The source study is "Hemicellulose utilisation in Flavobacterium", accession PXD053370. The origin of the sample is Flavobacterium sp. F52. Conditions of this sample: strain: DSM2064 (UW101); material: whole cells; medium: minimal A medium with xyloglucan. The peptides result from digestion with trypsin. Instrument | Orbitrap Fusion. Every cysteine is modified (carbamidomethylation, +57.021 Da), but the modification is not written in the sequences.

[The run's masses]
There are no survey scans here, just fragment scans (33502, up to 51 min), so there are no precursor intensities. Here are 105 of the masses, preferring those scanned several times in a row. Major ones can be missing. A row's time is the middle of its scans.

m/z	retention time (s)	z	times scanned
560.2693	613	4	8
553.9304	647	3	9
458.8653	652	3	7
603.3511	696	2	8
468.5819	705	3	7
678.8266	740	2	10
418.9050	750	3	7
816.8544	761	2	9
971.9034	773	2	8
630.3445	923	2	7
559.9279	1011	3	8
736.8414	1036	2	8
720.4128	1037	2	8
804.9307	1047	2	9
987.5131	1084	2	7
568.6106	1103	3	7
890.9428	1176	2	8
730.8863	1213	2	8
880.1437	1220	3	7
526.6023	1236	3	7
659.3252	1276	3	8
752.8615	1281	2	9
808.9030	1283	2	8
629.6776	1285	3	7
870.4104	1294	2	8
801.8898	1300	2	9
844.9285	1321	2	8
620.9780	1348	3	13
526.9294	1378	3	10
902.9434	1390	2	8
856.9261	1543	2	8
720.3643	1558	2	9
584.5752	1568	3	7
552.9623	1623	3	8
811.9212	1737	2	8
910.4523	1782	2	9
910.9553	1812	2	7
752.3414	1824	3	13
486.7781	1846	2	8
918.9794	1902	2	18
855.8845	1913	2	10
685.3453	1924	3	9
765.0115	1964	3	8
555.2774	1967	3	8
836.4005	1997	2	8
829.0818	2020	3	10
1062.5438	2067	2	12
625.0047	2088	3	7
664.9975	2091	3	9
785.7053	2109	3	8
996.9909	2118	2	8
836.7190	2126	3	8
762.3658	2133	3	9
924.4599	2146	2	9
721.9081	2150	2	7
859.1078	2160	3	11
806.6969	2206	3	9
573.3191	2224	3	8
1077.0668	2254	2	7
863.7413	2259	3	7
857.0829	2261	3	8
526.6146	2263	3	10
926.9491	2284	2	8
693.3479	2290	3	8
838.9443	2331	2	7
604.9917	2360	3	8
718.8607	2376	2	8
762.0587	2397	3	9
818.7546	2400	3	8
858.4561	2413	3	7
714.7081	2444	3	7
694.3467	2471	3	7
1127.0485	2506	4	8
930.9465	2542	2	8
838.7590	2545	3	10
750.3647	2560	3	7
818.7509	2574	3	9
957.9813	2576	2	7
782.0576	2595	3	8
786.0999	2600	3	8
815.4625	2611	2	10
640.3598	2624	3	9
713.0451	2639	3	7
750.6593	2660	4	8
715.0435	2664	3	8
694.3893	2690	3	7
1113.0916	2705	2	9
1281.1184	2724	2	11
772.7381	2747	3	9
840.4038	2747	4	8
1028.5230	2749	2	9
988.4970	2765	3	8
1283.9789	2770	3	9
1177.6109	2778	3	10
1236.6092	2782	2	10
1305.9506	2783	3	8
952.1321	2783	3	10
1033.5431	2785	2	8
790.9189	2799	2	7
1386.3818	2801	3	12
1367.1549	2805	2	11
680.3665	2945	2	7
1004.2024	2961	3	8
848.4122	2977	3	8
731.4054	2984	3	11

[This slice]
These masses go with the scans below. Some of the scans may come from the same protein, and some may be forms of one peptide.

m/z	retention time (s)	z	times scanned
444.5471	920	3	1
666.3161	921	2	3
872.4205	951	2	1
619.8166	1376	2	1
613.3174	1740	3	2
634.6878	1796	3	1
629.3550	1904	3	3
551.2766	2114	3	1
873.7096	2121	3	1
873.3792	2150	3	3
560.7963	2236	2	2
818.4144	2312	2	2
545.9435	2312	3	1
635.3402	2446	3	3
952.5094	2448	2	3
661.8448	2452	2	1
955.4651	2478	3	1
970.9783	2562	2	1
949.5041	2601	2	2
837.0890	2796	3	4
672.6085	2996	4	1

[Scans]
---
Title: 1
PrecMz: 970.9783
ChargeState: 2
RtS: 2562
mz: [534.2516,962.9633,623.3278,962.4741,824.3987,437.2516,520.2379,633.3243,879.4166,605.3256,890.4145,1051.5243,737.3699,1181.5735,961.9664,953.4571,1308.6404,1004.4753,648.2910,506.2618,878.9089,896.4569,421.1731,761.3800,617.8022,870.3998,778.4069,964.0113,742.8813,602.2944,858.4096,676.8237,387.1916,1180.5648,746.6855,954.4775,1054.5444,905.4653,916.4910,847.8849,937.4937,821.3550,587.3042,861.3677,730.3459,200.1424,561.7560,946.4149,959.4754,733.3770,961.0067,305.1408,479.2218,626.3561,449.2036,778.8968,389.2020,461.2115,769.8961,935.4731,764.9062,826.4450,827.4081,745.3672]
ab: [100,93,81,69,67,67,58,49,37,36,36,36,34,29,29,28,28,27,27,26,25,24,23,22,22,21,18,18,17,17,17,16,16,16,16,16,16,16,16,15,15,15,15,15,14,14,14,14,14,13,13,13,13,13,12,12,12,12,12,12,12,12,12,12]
Fragment annotation: y3 at 437.25, y4 at 623.33, y5 at 737.37, y6 at 824.40, y7 at 937.49, y8 at 1051.52, y9 at 1180.56, y10 at 1308.64, y14++ at 878.91, y15++ at 935.47, b4 at 387.19, b5 at 534.25, b6 at 633.32, b7 at 761.38, b8 at 890.41, b9 at 1004.48, y14-NH3++ at 870.40, a5 at 506.26, a6 at 605.33, precursor-H2O++ at 961.97, precursor-NH3++ at 962.47, int SDFV at 449.20, y14++ isotope at 879.42
Candidate peptides:
#1 AISDFVQENLSNWYVR | 99%

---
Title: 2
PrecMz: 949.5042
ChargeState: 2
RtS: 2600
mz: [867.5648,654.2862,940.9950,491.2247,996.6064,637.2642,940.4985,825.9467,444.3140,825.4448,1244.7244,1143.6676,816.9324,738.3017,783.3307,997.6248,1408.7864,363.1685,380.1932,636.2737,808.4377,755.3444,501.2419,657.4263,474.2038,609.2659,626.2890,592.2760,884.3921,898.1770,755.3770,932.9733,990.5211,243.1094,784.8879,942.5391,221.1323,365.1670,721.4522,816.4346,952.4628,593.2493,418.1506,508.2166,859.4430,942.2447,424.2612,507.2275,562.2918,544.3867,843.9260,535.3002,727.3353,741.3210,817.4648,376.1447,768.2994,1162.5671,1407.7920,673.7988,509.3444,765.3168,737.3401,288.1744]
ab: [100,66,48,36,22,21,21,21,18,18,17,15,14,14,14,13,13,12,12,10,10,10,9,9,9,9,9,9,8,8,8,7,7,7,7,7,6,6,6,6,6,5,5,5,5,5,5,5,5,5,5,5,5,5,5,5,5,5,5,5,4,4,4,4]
Fragment annotation: y4 at 444.31, y6 at 657.43, y8 at 867.56, y9 at 996.61, y10 at 1143.67, y11 at 1244.72, y12 at 1407.79, y14++ at 825.44, b3 at 363.17, b4 at 491.22, b5 at 654.29, b6 at 755.34, y14-H2O++ at 816.43, y14-NH3++ at 816.93, b4-NH3 at 474.20, b5-H2O at 636.27, b5-NH3 at 637.26, b6-NH3 at 738.30, b7-H2O at 884.39, a2 at 221.13, a5 at 626.29, a6 at 727.34, precursor-H2O++ at 940.50, precursor-NH3++ at 941.00, int NQ at 243.11, y14++ isotope at 825.95
Candidate peptides:
#1 TFNQYTFEPINVILAK | 99%

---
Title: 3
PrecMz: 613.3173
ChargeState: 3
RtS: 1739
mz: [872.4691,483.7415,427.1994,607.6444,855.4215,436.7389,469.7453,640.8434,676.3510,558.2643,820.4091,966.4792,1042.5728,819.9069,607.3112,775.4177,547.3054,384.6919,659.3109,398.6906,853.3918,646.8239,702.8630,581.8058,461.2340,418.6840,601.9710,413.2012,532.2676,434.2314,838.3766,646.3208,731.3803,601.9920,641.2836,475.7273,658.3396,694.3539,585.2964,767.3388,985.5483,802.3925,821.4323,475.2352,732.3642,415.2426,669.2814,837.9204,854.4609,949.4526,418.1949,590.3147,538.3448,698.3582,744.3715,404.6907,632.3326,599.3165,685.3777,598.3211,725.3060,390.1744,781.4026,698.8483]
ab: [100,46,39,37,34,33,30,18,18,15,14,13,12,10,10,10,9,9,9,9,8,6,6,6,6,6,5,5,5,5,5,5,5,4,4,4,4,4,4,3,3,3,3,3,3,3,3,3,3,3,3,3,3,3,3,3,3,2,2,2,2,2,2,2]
Fragment annotation: y5 at 547.31, y6 at 676.35, y7 at 775.42, y8 at 872.47, y8++ at 436.74, y9 at 985.55, y10 at 1042.57, y11++ at 590.31, y12++ at 640.84, y13++ at 698.36, y15++ at 819.91, y16++ at 855.42, b5 at 558.26, b6 at 659.31, b7++ at 398.69, b8 at 853.39, b8++ at 427.20, b9 at 966.48, b9++ at 483.74, b10++ at 532.27, b11++ at 581.81, b12++ at 646.32, b13++ at 702.86, b14++ at 731.38, y6-H2O at 658.34, y8-H2O at 854.46, y12-NH3++ at 632.33, b7-NH3++ at 390.17, b8-H2O++ at 418.19, b8-NH3++ at 418.68, b9-NH3 at 949.45, b9-NH3++ at 475.24, b13-NH3++ at 694.35, precursor-H2O+++ at 607.31, precursor-NH3+++ at 607.64, b12++ isotope at 646.82, y15++ isotope at 820.41
Candidate peptides:
#1 KAGWDTHGLPVELGTEK | 99%

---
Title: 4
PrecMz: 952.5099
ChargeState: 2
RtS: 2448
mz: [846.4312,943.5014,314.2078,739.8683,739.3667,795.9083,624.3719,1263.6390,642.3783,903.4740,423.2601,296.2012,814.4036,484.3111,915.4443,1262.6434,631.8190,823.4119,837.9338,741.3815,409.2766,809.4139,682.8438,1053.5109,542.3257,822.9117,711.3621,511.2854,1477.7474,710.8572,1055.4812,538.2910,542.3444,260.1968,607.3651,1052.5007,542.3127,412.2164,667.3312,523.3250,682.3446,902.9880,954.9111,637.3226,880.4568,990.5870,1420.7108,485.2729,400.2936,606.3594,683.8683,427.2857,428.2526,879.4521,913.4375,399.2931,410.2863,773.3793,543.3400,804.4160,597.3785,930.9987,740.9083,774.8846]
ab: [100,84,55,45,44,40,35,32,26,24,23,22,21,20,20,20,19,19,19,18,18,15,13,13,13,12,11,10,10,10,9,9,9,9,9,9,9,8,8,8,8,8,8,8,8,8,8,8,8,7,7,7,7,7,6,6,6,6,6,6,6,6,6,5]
Fragment annotation: y2 at 260.20, y3 at 423.26, y4 at 538.29, y5 at 667.33, y6 at 814.40, y7 at 915.44, y8 at 1052.50, y10 at 1262.64, y10++ at 631.82, y11++ at 682.34, y12 at 1420.71, y12++ at 710.86, y13 at 1477.75, y13++ at 739.37, y14++ at 795.91, y15++ at 846.43, y16++ at 902.99, b3 at 314.21, b4 at 427.29, b5 at 484.31, b7 at 642.38, b13++ at 683.87, b14++ at 741.38, b15++ at 822.91, b16++ at 879.45, y15-NH3++ at 837.93, b3-H2O at 296.20, b4-H2O at 409.28, b6-H2O at 523.33, b7-H2O at 624.37, a4 at 399.29, precursor-H2O++ at 943.50, y11++ isotope at 682.84, y12++ isotope at 711.36, y13++ isotope at 739.87, b15++ isotope at 823.41
Candidate peptides:
#1 VLTIGGTPLHTFEDYIK | 99%

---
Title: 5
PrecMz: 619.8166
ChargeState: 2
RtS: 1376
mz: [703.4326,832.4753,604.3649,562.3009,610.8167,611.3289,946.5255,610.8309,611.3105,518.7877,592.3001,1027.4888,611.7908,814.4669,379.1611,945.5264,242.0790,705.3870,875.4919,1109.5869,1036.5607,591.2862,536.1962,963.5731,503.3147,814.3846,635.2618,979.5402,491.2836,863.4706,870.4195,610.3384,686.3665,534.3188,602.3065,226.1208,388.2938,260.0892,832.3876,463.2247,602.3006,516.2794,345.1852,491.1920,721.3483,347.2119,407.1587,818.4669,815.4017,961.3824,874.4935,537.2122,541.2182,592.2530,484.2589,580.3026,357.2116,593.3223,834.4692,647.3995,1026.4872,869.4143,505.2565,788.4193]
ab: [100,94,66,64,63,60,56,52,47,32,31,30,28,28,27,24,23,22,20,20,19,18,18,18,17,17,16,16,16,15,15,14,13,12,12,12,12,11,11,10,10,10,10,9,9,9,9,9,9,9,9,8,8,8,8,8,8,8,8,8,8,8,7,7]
Fragment annotation: y3 at 388.29, y4 at 503.31, y5 at 604.36, y6 at 703.43, y7 at 832.48, y8 at 979.54, y9 at 1036.56, y9++ at 518.79, y10++ at 562.30, b3 at 260.09, b4 at 407.16, b5 at 536.20, b6 at 635.26, y7-H2O at 814.47, b3-H2O at 242.08, a4 at 379.16, precursor-H2O++ at 610.82, precursor-NH3++ at 611.31, int DKI at 357.21
Candidate peptides:
#1 DSGFEVTDKIK | 99%

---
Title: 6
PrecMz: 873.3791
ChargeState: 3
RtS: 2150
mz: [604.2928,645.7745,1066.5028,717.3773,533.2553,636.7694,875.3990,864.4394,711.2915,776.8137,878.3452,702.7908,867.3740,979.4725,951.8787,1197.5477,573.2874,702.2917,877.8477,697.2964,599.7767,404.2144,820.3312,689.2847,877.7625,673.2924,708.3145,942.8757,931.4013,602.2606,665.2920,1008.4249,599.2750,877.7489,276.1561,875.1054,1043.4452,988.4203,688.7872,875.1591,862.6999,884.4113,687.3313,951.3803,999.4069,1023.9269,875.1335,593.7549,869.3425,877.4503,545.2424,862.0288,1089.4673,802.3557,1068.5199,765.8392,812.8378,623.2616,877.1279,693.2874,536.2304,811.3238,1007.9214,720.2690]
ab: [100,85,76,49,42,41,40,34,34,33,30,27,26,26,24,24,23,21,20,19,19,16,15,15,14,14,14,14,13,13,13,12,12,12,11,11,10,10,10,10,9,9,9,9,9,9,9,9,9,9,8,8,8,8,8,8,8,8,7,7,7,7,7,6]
Fragment annotation: y2 at 276.16, y3 at 404.21, y4 at 533.26, y5 at 604.29, y6 at 717.38, y7 at 864.44, y8 at 979.47, y9 at 1066.50, y10 at 1197.55, y10++ at 599.28, y12++ at 708.31, b5 at 573.29, b6 at 687.33, b7 at 802.36, b8 at 931.40, b9 at 988.42, b10 at 1089.47, b10++ at 545.24, b11++ at 602.26, b12++ at 645.77, b13++ at 711.29, b14++ at 776.81, b15++ at 820.33, b16++ at 877.85, b17++ at 951.38, b18++ at 1007.92, b19++ at 1043.45, b10-H2O++ at 536.23, b12-H2O++ at 636.77, b13-H2O++ at 702.29, b13-NH3++ at 702.79, b15-H2O++ at 811.32, b17-NH3++ at 942.88, b18-NH3++ at 999.41, precursor-H2O+++ at 867.37, b16++ isotope at 878.35, b18++ isotope at 1008.42
Candidate peptides:
#1 KSDEINDEGTNSMMSDFIAEQEK | 99%

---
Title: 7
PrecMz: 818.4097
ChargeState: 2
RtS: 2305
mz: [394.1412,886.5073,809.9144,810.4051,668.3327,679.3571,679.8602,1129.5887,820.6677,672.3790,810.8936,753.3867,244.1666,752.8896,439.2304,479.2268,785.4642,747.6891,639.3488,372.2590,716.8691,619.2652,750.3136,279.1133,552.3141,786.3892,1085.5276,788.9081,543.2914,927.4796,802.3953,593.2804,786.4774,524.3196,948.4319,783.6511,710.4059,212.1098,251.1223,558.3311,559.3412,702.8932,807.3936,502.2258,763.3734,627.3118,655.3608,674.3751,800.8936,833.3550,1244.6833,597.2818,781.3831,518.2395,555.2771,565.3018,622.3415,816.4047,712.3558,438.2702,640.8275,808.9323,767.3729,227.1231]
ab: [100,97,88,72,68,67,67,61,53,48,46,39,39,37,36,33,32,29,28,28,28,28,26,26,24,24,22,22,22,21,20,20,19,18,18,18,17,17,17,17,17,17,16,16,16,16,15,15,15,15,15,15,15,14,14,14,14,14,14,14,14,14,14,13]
Fragment annotation: y2 at 244.17, y3 at 372.26, y4 at 558.33, y5 at 672.38, y6 at 785.46, y7 at 886.51, y9 at 1129.59, y9++ at 565.30, y11++ at 679.36, y12++ at 752.89, b2 at 279.11, b3 at 394.14, b6 at 750.31, y5-NH3 at 655.36, b7-H2O at 833.36, a2 at 251.12, y11++ isotope at 679.86, y12++ isotope at 753.39
Candidate peptides:
#1 MFDLNETINWKPK | 99%

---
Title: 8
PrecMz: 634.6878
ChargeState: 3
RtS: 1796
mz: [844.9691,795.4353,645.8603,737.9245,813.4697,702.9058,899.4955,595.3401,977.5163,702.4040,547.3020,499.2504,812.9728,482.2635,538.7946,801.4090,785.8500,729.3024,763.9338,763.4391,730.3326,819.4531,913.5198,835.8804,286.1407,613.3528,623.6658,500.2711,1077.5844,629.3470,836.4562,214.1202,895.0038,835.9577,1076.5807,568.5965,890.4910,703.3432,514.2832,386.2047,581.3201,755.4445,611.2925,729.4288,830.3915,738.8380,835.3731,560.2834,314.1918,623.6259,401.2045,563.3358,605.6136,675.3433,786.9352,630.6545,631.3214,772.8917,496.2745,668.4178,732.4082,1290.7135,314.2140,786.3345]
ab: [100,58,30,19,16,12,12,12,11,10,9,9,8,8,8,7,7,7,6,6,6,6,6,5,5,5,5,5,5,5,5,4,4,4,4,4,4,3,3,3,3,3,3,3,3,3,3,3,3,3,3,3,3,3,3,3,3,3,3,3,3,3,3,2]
Fragment annotation: y4 at 547.30, y6 at 732.41, y7 at 819.45, y8 at 890.49, y9 at 977.52, y10 at 1076.58, y10++ at 538.79, y11++ at 595.34, y12 at 1290.71, y12++ at 645.86, y13++ at 702.40, y14++ at 737.92, y15++ at 795.44, y16++ at 844.97, b2 at 214.12, b5 at 499.25, y6-CH4SO at 668.42, y9-CH4SO at 913.52, y11-CH4SO++ at 563.34, y15-CH4SO++ at 763.44, y15-NH3++ at 786.94, y16-CH4SO++ at 812.97, y16-H2O++ at 835.96, y16-NH3++ at 836.46, precursor-CH4SO+++ at 613.35, int VDA at 286.14, int DAIT at 401.20, y13++ isotope at 702.91, y15-CH4SO++ isotope at 763.93, y16-CH4SO++ isotope at 813.47, y10 isotope at 1077.58
Candidate peptides:
#1 NVVDAITLVSASGKPM(+15.99)KR | 99%

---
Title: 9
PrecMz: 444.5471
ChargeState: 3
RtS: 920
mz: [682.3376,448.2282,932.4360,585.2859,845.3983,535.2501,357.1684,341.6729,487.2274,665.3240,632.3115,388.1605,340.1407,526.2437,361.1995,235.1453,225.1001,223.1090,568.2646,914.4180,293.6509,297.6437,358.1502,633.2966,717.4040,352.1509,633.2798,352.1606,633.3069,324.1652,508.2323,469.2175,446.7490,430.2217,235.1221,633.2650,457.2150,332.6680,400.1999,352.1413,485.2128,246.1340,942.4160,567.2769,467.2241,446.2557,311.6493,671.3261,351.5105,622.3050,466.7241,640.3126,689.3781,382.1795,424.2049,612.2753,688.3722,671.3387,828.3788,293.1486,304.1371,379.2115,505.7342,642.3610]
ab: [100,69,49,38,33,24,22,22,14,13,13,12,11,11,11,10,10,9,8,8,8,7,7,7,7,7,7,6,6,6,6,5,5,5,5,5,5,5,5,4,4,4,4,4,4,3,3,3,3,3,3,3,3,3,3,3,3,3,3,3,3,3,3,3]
Fragment annotation: y2 at 361.20, y3 at 448.23, y4 at 585.29, y4++ at 293.15, y5 at 682.34, y5++ at 341.67, y6 at 845.40, y7 at 932.44, y7++ at 466.72, y8++ at 535.25, y8+++ at 357.17, b3 at 400.20, b4 at 487.23, y3-H2O at 430.22, y4-H2O at 567.28, y4-NH3 at 568.26, y5-NH3 at 665.32, y5-H2O++ at 332.67, y6-NH3 at 828.38, y7-H2O at 914.42, y8-H2O++ at 526.24, b4-H2O at 469.22, a2 at 235.15, int VHS at 324.17, int HSY at 388.16, int HSYP at 485.21, int PHSW at 508.23, y7++ isotope at 467.22
Candidate peptides:
#1 YVHSYPHSWR | 99%

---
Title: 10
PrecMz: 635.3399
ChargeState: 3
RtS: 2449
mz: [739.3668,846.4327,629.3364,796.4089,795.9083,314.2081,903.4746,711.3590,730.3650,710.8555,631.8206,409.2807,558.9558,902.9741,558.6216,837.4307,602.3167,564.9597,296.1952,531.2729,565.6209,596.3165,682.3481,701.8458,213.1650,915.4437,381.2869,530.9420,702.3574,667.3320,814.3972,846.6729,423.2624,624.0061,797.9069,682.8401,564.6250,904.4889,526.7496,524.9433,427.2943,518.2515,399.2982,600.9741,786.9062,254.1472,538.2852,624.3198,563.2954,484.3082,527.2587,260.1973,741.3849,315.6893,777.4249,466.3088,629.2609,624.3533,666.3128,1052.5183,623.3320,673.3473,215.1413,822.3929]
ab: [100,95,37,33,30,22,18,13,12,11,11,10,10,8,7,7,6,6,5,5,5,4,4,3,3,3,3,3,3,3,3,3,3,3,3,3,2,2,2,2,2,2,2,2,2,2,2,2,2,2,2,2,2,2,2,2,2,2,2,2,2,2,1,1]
The same neutral mass as scan 4, in a different charge state and at about the same time. The peaks in common include scan 4's y8, y10++, y11++, y12++, y13++, y14++, y15++ and y16++.
Fragment annotation: y2 at 260.20, y3 at 423.26, y4 at 538.29, y5 at 667.33, y6 at 814.40, y7 at 915.44, y8 at 1052.52, y8++ at 526.75, y10++ at 631.82, y11++ at 682.35, y12++ at 710.86, y13++ at 739.37, y14++ at 795.91, y14+++ at 530.94, y15++ at 846.43, y15+++ at 564.63, y16++ at 902.97, y16+++ at 602.32, b3 at 314.21, b4 at 427.29, b5 at 484.31, b14++ at 741.38, y11-H2O++ at 673.35, y12-H2O++ at 701.85, y13-H2O++ at 730.37, y14-H2O++ at 786.91, y15-H2O++ at 837.43, b3-H2O at 296.20, b4-H2O at 409.28, b5-H2O at 466.31, a4 at 399.30, precursor-H2O+++ at 629.34, int PLHTF at 596.32, y14+++ isotope at 531.27, y12++ isotope at 711.36, y14++ isotope at 796.41
Candidate peptides:
#1 VLTIGGTPLHTFEDYIK | 99%

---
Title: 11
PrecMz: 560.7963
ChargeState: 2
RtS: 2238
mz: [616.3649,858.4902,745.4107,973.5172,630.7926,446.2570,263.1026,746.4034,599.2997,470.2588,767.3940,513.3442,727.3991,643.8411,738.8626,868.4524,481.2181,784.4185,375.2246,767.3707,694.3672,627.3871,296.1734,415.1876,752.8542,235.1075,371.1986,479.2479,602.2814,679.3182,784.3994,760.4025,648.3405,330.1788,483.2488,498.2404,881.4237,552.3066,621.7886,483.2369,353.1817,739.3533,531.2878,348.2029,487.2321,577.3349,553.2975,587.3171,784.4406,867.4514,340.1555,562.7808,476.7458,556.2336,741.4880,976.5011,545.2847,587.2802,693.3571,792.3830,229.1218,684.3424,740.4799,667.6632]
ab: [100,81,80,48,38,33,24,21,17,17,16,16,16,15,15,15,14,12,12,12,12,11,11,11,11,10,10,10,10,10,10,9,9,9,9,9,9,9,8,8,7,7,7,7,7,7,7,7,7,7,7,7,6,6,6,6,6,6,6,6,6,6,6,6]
Fragment annotation: y3 at 375.22, y4 at 446.26, y6 at 616.36, y7 at 745.41, y8 at 858.49, y9 at 973.52, b2 at 263.10, y7-H2O at 727.40, a2 at 235.11
Candidate peptides:
#1 FDLEGIAEVK | 99%

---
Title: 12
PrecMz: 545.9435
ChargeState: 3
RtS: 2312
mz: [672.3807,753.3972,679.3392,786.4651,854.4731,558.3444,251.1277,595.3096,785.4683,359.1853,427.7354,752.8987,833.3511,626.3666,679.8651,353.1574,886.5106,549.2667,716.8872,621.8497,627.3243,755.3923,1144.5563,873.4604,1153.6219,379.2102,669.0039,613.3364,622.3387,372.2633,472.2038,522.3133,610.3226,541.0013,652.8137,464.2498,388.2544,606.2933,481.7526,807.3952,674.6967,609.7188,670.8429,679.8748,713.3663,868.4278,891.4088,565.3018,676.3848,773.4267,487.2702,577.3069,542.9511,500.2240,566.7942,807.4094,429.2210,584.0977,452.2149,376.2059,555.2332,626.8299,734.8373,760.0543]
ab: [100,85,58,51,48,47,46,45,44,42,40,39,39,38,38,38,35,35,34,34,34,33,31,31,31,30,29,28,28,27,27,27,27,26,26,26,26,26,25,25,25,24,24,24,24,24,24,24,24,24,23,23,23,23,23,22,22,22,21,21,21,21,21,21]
Same neutral mass as scan 7, at another charge and at about the same time. Recurring here: that scan's y3, y4, y5, y6, y7, y9++ and y12++.
Fragment annotation: y3 at 372.26, y4 at 558.34, y5 at 672.38, y6 at 785.47, y7 at 886.51, y9++ at 565.30, y10++ at 621.85, y12++ at 752.90, y10-NH3++ at 613.34, y11-NH3++ at 670.84, b7-H2O at 833.35, int DLNE at 472.20
Candidate peptides:
#1 MFDLNETINWKPK | 99%

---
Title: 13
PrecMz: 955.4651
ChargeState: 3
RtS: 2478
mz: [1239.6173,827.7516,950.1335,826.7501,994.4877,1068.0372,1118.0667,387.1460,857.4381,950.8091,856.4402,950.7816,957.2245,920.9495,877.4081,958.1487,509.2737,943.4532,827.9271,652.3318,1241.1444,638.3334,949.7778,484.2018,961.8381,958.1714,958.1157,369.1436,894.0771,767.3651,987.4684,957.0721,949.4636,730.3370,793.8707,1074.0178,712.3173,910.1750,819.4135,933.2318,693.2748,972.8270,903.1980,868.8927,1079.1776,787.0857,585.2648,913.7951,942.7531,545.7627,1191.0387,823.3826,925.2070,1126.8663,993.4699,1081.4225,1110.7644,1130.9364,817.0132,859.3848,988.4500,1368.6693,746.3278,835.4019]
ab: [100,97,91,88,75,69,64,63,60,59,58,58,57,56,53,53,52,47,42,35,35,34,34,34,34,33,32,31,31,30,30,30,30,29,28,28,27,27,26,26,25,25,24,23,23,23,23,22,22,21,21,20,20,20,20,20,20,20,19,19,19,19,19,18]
Fragment annotation: y9++ at 509.27, y16++ at 827.93, y17++ at 856.44, y18++ at 920.95, y19++ at 994.49, y20++ at 1068.04, y23++ at 1239.62, b4 at 387.15, b5 at 484.20, b7 at 730.34, b8 at 877.41, y16-NH3++ at 819.41, b4-H2O at 369.14, b7-H2O at 712.32, b8-H2O at 859.38, precursor-H2O+++ at 949.46, precursor-NH3+++ at 949.78, int PFVFF at 638.33
Candidate peptides:
#1 EGAEPFVFFEGPPSAN(+0.98)GLPGIHHVMAR | 75%
#2 anything else | 25%

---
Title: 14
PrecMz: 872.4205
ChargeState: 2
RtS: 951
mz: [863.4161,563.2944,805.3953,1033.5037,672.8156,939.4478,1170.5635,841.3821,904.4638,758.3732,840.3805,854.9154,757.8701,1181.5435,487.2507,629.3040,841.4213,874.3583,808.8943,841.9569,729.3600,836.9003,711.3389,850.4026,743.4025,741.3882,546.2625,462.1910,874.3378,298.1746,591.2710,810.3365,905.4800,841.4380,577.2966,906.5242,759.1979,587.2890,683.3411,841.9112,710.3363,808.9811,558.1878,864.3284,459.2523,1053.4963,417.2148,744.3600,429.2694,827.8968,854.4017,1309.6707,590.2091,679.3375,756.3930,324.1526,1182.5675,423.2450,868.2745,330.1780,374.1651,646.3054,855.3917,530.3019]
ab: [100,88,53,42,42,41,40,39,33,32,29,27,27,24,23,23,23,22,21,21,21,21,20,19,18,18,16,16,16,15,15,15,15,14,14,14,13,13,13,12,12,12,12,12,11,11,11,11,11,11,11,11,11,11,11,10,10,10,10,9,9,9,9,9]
Fragment annotation: y5 at 563.29, y7 at 805.40, y8 at 904.46, y9 at 1033.50, y10 at 1170.56, y11++ at 629.30, y12++ at 672.82, y13++ at 729.36, y14++ at 757.87, y16++ at 836.90, b6 at 487.25, b8 at 711.34, b9 at 840.38, b10 at 939.45, b11 at 1053.50, b12 at 1181.54, b12++ at 591.27, y5-NH3 at 546.26, y16-H2O++ at 827.90, a6 at 459.25, precursor-H2O++ at 863.42, y14++ isotope at 758.37
Candidate peptides:
#1 AGTGLSSHEVNQPGAYR | 99%

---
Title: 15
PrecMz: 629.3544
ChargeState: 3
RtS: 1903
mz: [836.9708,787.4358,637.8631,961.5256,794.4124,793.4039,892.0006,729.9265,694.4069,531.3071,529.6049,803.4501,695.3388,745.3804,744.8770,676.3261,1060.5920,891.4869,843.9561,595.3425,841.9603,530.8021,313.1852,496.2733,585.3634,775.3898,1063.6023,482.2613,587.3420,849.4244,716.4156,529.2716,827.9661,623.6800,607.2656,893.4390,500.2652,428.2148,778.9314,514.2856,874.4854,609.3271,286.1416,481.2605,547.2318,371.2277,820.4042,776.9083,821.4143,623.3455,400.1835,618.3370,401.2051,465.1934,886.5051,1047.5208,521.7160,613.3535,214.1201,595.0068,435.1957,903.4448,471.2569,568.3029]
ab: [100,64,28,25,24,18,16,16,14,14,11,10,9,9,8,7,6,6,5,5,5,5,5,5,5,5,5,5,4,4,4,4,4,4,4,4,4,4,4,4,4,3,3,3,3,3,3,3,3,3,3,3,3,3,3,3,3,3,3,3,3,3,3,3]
Compared with scan 8, this peptide measures about 16.00 Da lighter. Shared peaks include that scan's b2. Moved by the same mass: that scan's y4 to 531.31, y6 to 716.42, y7 to 803.45, y8 to 874.49, y9 to 961.53.
Fragment annotation: y4 at 531.31, y6 at 716.42, y7 at 803.45, y8 at 874.49, y9 at 961.53, y9++ at 481.26, y10 at 1060.59, y10++ at 530.80, y11++ at 587.34, y12++ at 637.86, y13++ at 694.41, y14++ at 729.93, y15++ at 787.44, y16++ at 836.97, y17++ at 886.51, b2 at 214.12, b3 at 313.19, b4 at 428.21, y4-NH3 at 514.29, y15-NH3++ at 778.93, y16-H2O++ at 827.97, precursor-H2O+++ at 623.35, precursor-NH3+++ at 623.68, int VDA at 286.14, int LVSA at 371.23, int DAIT at 401.21
Candidate peptides:
#1 NVVDAITLVSASGKPMKR | 99%

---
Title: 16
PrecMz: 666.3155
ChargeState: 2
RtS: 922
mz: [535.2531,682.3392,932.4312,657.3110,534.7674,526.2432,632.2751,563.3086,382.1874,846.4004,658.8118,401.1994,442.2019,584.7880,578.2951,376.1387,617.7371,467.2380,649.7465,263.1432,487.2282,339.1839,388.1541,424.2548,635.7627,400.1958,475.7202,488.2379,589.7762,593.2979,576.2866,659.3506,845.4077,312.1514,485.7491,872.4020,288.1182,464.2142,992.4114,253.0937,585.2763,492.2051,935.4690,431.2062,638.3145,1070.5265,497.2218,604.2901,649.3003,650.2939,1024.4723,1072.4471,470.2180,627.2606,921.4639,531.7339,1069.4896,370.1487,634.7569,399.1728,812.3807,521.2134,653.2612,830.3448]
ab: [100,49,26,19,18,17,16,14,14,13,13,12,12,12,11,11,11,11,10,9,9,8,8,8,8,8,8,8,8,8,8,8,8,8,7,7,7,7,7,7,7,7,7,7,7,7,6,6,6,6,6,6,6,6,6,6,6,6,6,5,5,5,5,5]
Same neutral mass as scan 9, in a different charge state and at about the same time. The peaks in common include that scan's b3, b4, y5, y6, y7 and y8++.
Fragment annotation: y5 at 682.34, y6 at 845.41, y7 at 932.43, y8 at 1069.49, y8++ at 535.25, y9++ at 584.79, b2 at 263.14, b3 at 400.20, b4 at 487.23, b5 at 650.29, y3-NH3 at 431.21, y8-H2O++ at 526.24, b3-H2O at 382.19, b5-H2O at 632.28, precursor-H2O++ at 657.31
Candidate peptides:
#1 YVHSYPHSWR | 99%

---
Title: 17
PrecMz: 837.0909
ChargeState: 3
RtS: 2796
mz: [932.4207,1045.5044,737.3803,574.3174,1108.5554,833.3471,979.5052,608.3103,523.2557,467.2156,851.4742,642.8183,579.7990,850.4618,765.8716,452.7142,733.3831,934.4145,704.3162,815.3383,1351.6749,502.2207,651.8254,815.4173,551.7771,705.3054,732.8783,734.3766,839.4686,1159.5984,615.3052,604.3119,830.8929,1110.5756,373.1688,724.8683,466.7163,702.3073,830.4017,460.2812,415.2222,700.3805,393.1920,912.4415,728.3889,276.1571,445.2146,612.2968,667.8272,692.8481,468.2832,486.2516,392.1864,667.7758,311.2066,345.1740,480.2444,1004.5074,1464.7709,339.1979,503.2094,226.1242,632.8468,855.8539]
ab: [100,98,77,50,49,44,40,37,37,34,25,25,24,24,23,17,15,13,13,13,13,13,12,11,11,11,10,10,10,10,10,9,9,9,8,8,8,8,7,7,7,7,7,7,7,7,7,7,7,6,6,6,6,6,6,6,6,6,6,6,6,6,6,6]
Fragment annotation: y2 at 276.16, y4 at 460.28, y5 at 574.32, y6 at 737.38, y7 at 850.46, y8 at 979.51, y9 at 1108.56, y10++ at 604.31, y12 at 1351.67, y13 at 1464.77, y13++ at 732.88, b6 at 704.32, b7 at 833.35, b8 at 932.42, b8++ at 466.72, b9 at 1045.50, b9++ at 523.26, b10++ at 579.80, b11++ at 608.31, b12++ at 651.83, b14++ at 765.87, b15++ at 830.40, y12-NH3++ at 667.83, b7-H2O at 815.34, b12-H2O++ at 642.82, b13-NH3++ at 692.85, int DKT at 345.17, int EDK at 373.17, y13++ isotope at 733.38
Candidate peptides:
#1 TEDKTEEVIIGSVEELYNAIEK | 99%

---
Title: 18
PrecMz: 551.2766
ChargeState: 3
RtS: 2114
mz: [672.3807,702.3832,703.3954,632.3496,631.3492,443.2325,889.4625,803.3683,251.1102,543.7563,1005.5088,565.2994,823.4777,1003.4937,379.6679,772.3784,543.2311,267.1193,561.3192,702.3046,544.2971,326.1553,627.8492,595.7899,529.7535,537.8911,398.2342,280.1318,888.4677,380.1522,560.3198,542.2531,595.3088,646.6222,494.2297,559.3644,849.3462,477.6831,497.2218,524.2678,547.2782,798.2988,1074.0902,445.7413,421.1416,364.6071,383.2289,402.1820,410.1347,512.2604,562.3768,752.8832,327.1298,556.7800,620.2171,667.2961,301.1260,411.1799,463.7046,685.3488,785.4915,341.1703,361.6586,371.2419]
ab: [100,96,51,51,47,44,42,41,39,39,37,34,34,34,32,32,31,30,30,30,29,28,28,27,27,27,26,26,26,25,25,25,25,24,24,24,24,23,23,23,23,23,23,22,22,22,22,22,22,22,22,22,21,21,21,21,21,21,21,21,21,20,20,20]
Against scan 12, this peptide measures about 16.00 Da heavier. Shared peaks include scan 12's y5, y9++ and y12++.
Fragment annotation: y5 at 672.38, y9++ at 565.30, y12++ at 752.88, b3 at 410.13, y9-NH3++ at 556.78, b6-CH4SO at 702.30, b7-H2O at 849.35, a2 at 267.12
Candidate peptides:
#1 M(+15.99)FDLNETINWKPK | 90%

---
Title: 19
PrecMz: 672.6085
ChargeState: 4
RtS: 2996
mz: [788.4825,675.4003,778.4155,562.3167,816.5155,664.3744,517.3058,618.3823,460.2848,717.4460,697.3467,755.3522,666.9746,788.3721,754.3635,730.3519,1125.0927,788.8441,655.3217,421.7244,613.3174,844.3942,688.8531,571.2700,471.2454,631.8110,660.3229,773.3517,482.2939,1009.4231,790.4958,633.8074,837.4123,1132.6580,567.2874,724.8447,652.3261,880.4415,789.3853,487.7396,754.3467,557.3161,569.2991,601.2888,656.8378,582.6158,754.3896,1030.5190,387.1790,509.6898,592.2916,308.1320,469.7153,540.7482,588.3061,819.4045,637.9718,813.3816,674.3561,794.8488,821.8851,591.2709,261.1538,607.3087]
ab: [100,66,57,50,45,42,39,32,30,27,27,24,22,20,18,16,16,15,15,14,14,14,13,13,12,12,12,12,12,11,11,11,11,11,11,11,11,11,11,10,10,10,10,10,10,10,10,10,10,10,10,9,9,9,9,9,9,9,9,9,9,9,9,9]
Fragment annotation: y2 at 261.15, y5 at 562.32, y6 at 675.40, y7 at 788.48, b14-H2O++ at 697.35
Candidate peptides:
#1 VIVESTGEAHISSTFNNIIISLTNK | 60%
#2 anything else | 40%
Probably mixed in: LAATHMEIGTDVNFGALTR (3+, m/z 673.01): y4 at 460.28, y5 at 517.31, y6 at 664.37, y7 at 778.42

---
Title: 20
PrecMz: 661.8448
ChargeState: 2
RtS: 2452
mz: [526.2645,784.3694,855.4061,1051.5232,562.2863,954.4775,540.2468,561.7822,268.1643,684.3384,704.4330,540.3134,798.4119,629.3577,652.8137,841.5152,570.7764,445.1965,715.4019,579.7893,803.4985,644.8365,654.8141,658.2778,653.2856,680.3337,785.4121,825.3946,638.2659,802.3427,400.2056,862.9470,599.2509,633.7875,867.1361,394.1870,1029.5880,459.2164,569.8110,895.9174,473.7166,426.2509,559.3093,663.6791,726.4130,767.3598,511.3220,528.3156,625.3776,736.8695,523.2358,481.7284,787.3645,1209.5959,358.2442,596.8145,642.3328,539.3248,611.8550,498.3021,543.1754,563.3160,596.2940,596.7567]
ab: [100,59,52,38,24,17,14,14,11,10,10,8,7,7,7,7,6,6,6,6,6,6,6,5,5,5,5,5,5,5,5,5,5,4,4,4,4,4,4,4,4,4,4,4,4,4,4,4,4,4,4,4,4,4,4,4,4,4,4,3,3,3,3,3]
Fragment annotation: y4 at 540.25, y6 at 784.37, y7 at 855.41, y8 at 954.48, y9 at 1051.52, y9++ at 526.26, y10++ at 561.78, y11 at 1209.60, b6 at 539.32, y11-H2O++ at 596.29, a6 at 511.32, int APV at 268.16, int PFFM at 523.24, int PFFMD at 638.27
Candidate peptides:
#1 LSAPVAPFFMDK | 99%

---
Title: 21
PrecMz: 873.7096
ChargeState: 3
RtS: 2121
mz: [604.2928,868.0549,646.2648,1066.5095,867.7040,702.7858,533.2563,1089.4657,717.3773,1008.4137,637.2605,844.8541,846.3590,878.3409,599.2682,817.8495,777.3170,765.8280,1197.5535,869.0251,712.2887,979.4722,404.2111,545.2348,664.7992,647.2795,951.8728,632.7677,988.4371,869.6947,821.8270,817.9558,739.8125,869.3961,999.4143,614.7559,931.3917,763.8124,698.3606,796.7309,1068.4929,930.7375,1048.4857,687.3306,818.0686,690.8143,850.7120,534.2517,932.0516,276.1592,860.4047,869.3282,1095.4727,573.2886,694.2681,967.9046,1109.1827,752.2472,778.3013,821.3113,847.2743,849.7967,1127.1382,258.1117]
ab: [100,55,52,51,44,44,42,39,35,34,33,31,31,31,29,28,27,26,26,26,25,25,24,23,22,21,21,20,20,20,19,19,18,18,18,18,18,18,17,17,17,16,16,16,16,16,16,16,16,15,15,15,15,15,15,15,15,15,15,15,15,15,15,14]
Compared with scan 6, the neutral mass is about 0.99 Da heavier. Recurring here: that scan's y3, y4, y5, y6, y8, y9, y10 and y10++. Moved by the same mass, divided by the ion's charge: that scan's b12++ to 646.26, b14++ to 777.32, b16++ to 878.34, b17++ to 951.87, b18++ to 1008.41.
Fragment annotation: y2 at 276.16, y3 at 404.21, y4 at 533.26, y5 at 604.29, y6 at 717.38, y8 at 979.47, y9 at 1066.51, y10 at 1197.55, y10++ at 599.27, y11++ at 664.80, y13++ at 765.83, y15++ at 844.85, b5 at 573.29, b6 at 687.33, b8 at 931.39, b9 at 988.44, b10 at 1089.47, b10++ at 545.23, b12++ at 646.26, b14++ at 777.32, b16++ at 878.34, b17++ at 951.87, b18++ at 1008.41, y9-H2O at 1048.49, b12-H2O++ at 637.26, b13-H2O++ at 702.79, b16-H2O++ at 869.33, b18-H2O++ at 999.41, precursor-H2O+++ at 867.70
Candidate peptides:
#1 KSDEINDEGTN(+0.98)SMMSDFIAEQEK | 90%

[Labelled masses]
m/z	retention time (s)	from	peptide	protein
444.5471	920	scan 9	YVHSYPHSWR	ileS
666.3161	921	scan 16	YVHSYPHSWR	ileS
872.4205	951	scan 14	AGTGLSSHEVNQPGAYR	ileS
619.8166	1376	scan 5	DSGFEVTDKIK	ileS
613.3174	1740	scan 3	KAGWDTHGLPVELGTEK	ileS
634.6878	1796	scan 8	NVVDAITLVSASGKPM(+15.99)KR	ileS
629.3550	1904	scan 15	NVVDAITLVSASGKPMKR	ileS
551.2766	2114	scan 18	M(+15.99)FDLNETINWKPK	ileS
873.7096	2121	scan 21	KSDEINDEGTN(+0.98)SMMSDFIAEQEK	dps
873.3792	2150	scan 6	KSDEINDEGTNSMMSDFIAEQEK	dps
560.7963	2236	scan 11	FDLEGIAEVK	ileS
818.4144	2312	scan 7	MFDLNETINWKPK	ileS
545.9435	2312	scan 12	MFDLNETINWKPK	ileS
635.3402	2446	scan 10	VLTIGGTPLHTFEDYIK	a variant or close relative of dps
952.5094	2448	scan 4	VLTIGGTPLHTFEDYIK	a variant or close relative of dps
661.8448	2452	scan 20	LSAPVAPFFMDK	ileS
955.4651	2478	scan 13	EGAEPFVFFEGPPSAN(+0.98)GLPGIHHVMAR (uncertain)	ileS, if the peptide is right
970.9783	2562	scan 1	AISDFVQENLSNWYVR	ileS
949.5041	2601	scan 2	TFNQYTFEPINVILAK	ileS
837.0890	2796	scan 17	TEDKTEEVIIGSVEELYNAIEK	ileS
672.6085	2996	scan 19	VIVESTGEAHISSTFNNIIISLTNK (uncertain)	-

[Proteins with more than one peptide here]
- Scans 1, 2, 3, 5, 7, 8, 9, 11, 12, 14, 15, 16, 17, 18 and 20: 11 peptides of Isoleucine--tRNA ligase (ileS, A0ABY0LDL5, Flavobacterium anhuiense). These scans cover residues 84-100, 187-203, 262-277, 449-458, 482-494, 528-549, 582-599, 721-730, 798-813, 845-856 and 1069-1079 of its 1133 residues. Scan 13 may belong here too.
- Scans 4, 6, 10 and 21: 2 peptides of DNA protection during starvation protein (dps, A0AAC9GJ53, Flavobacterium anhuiense) or of its close relatives.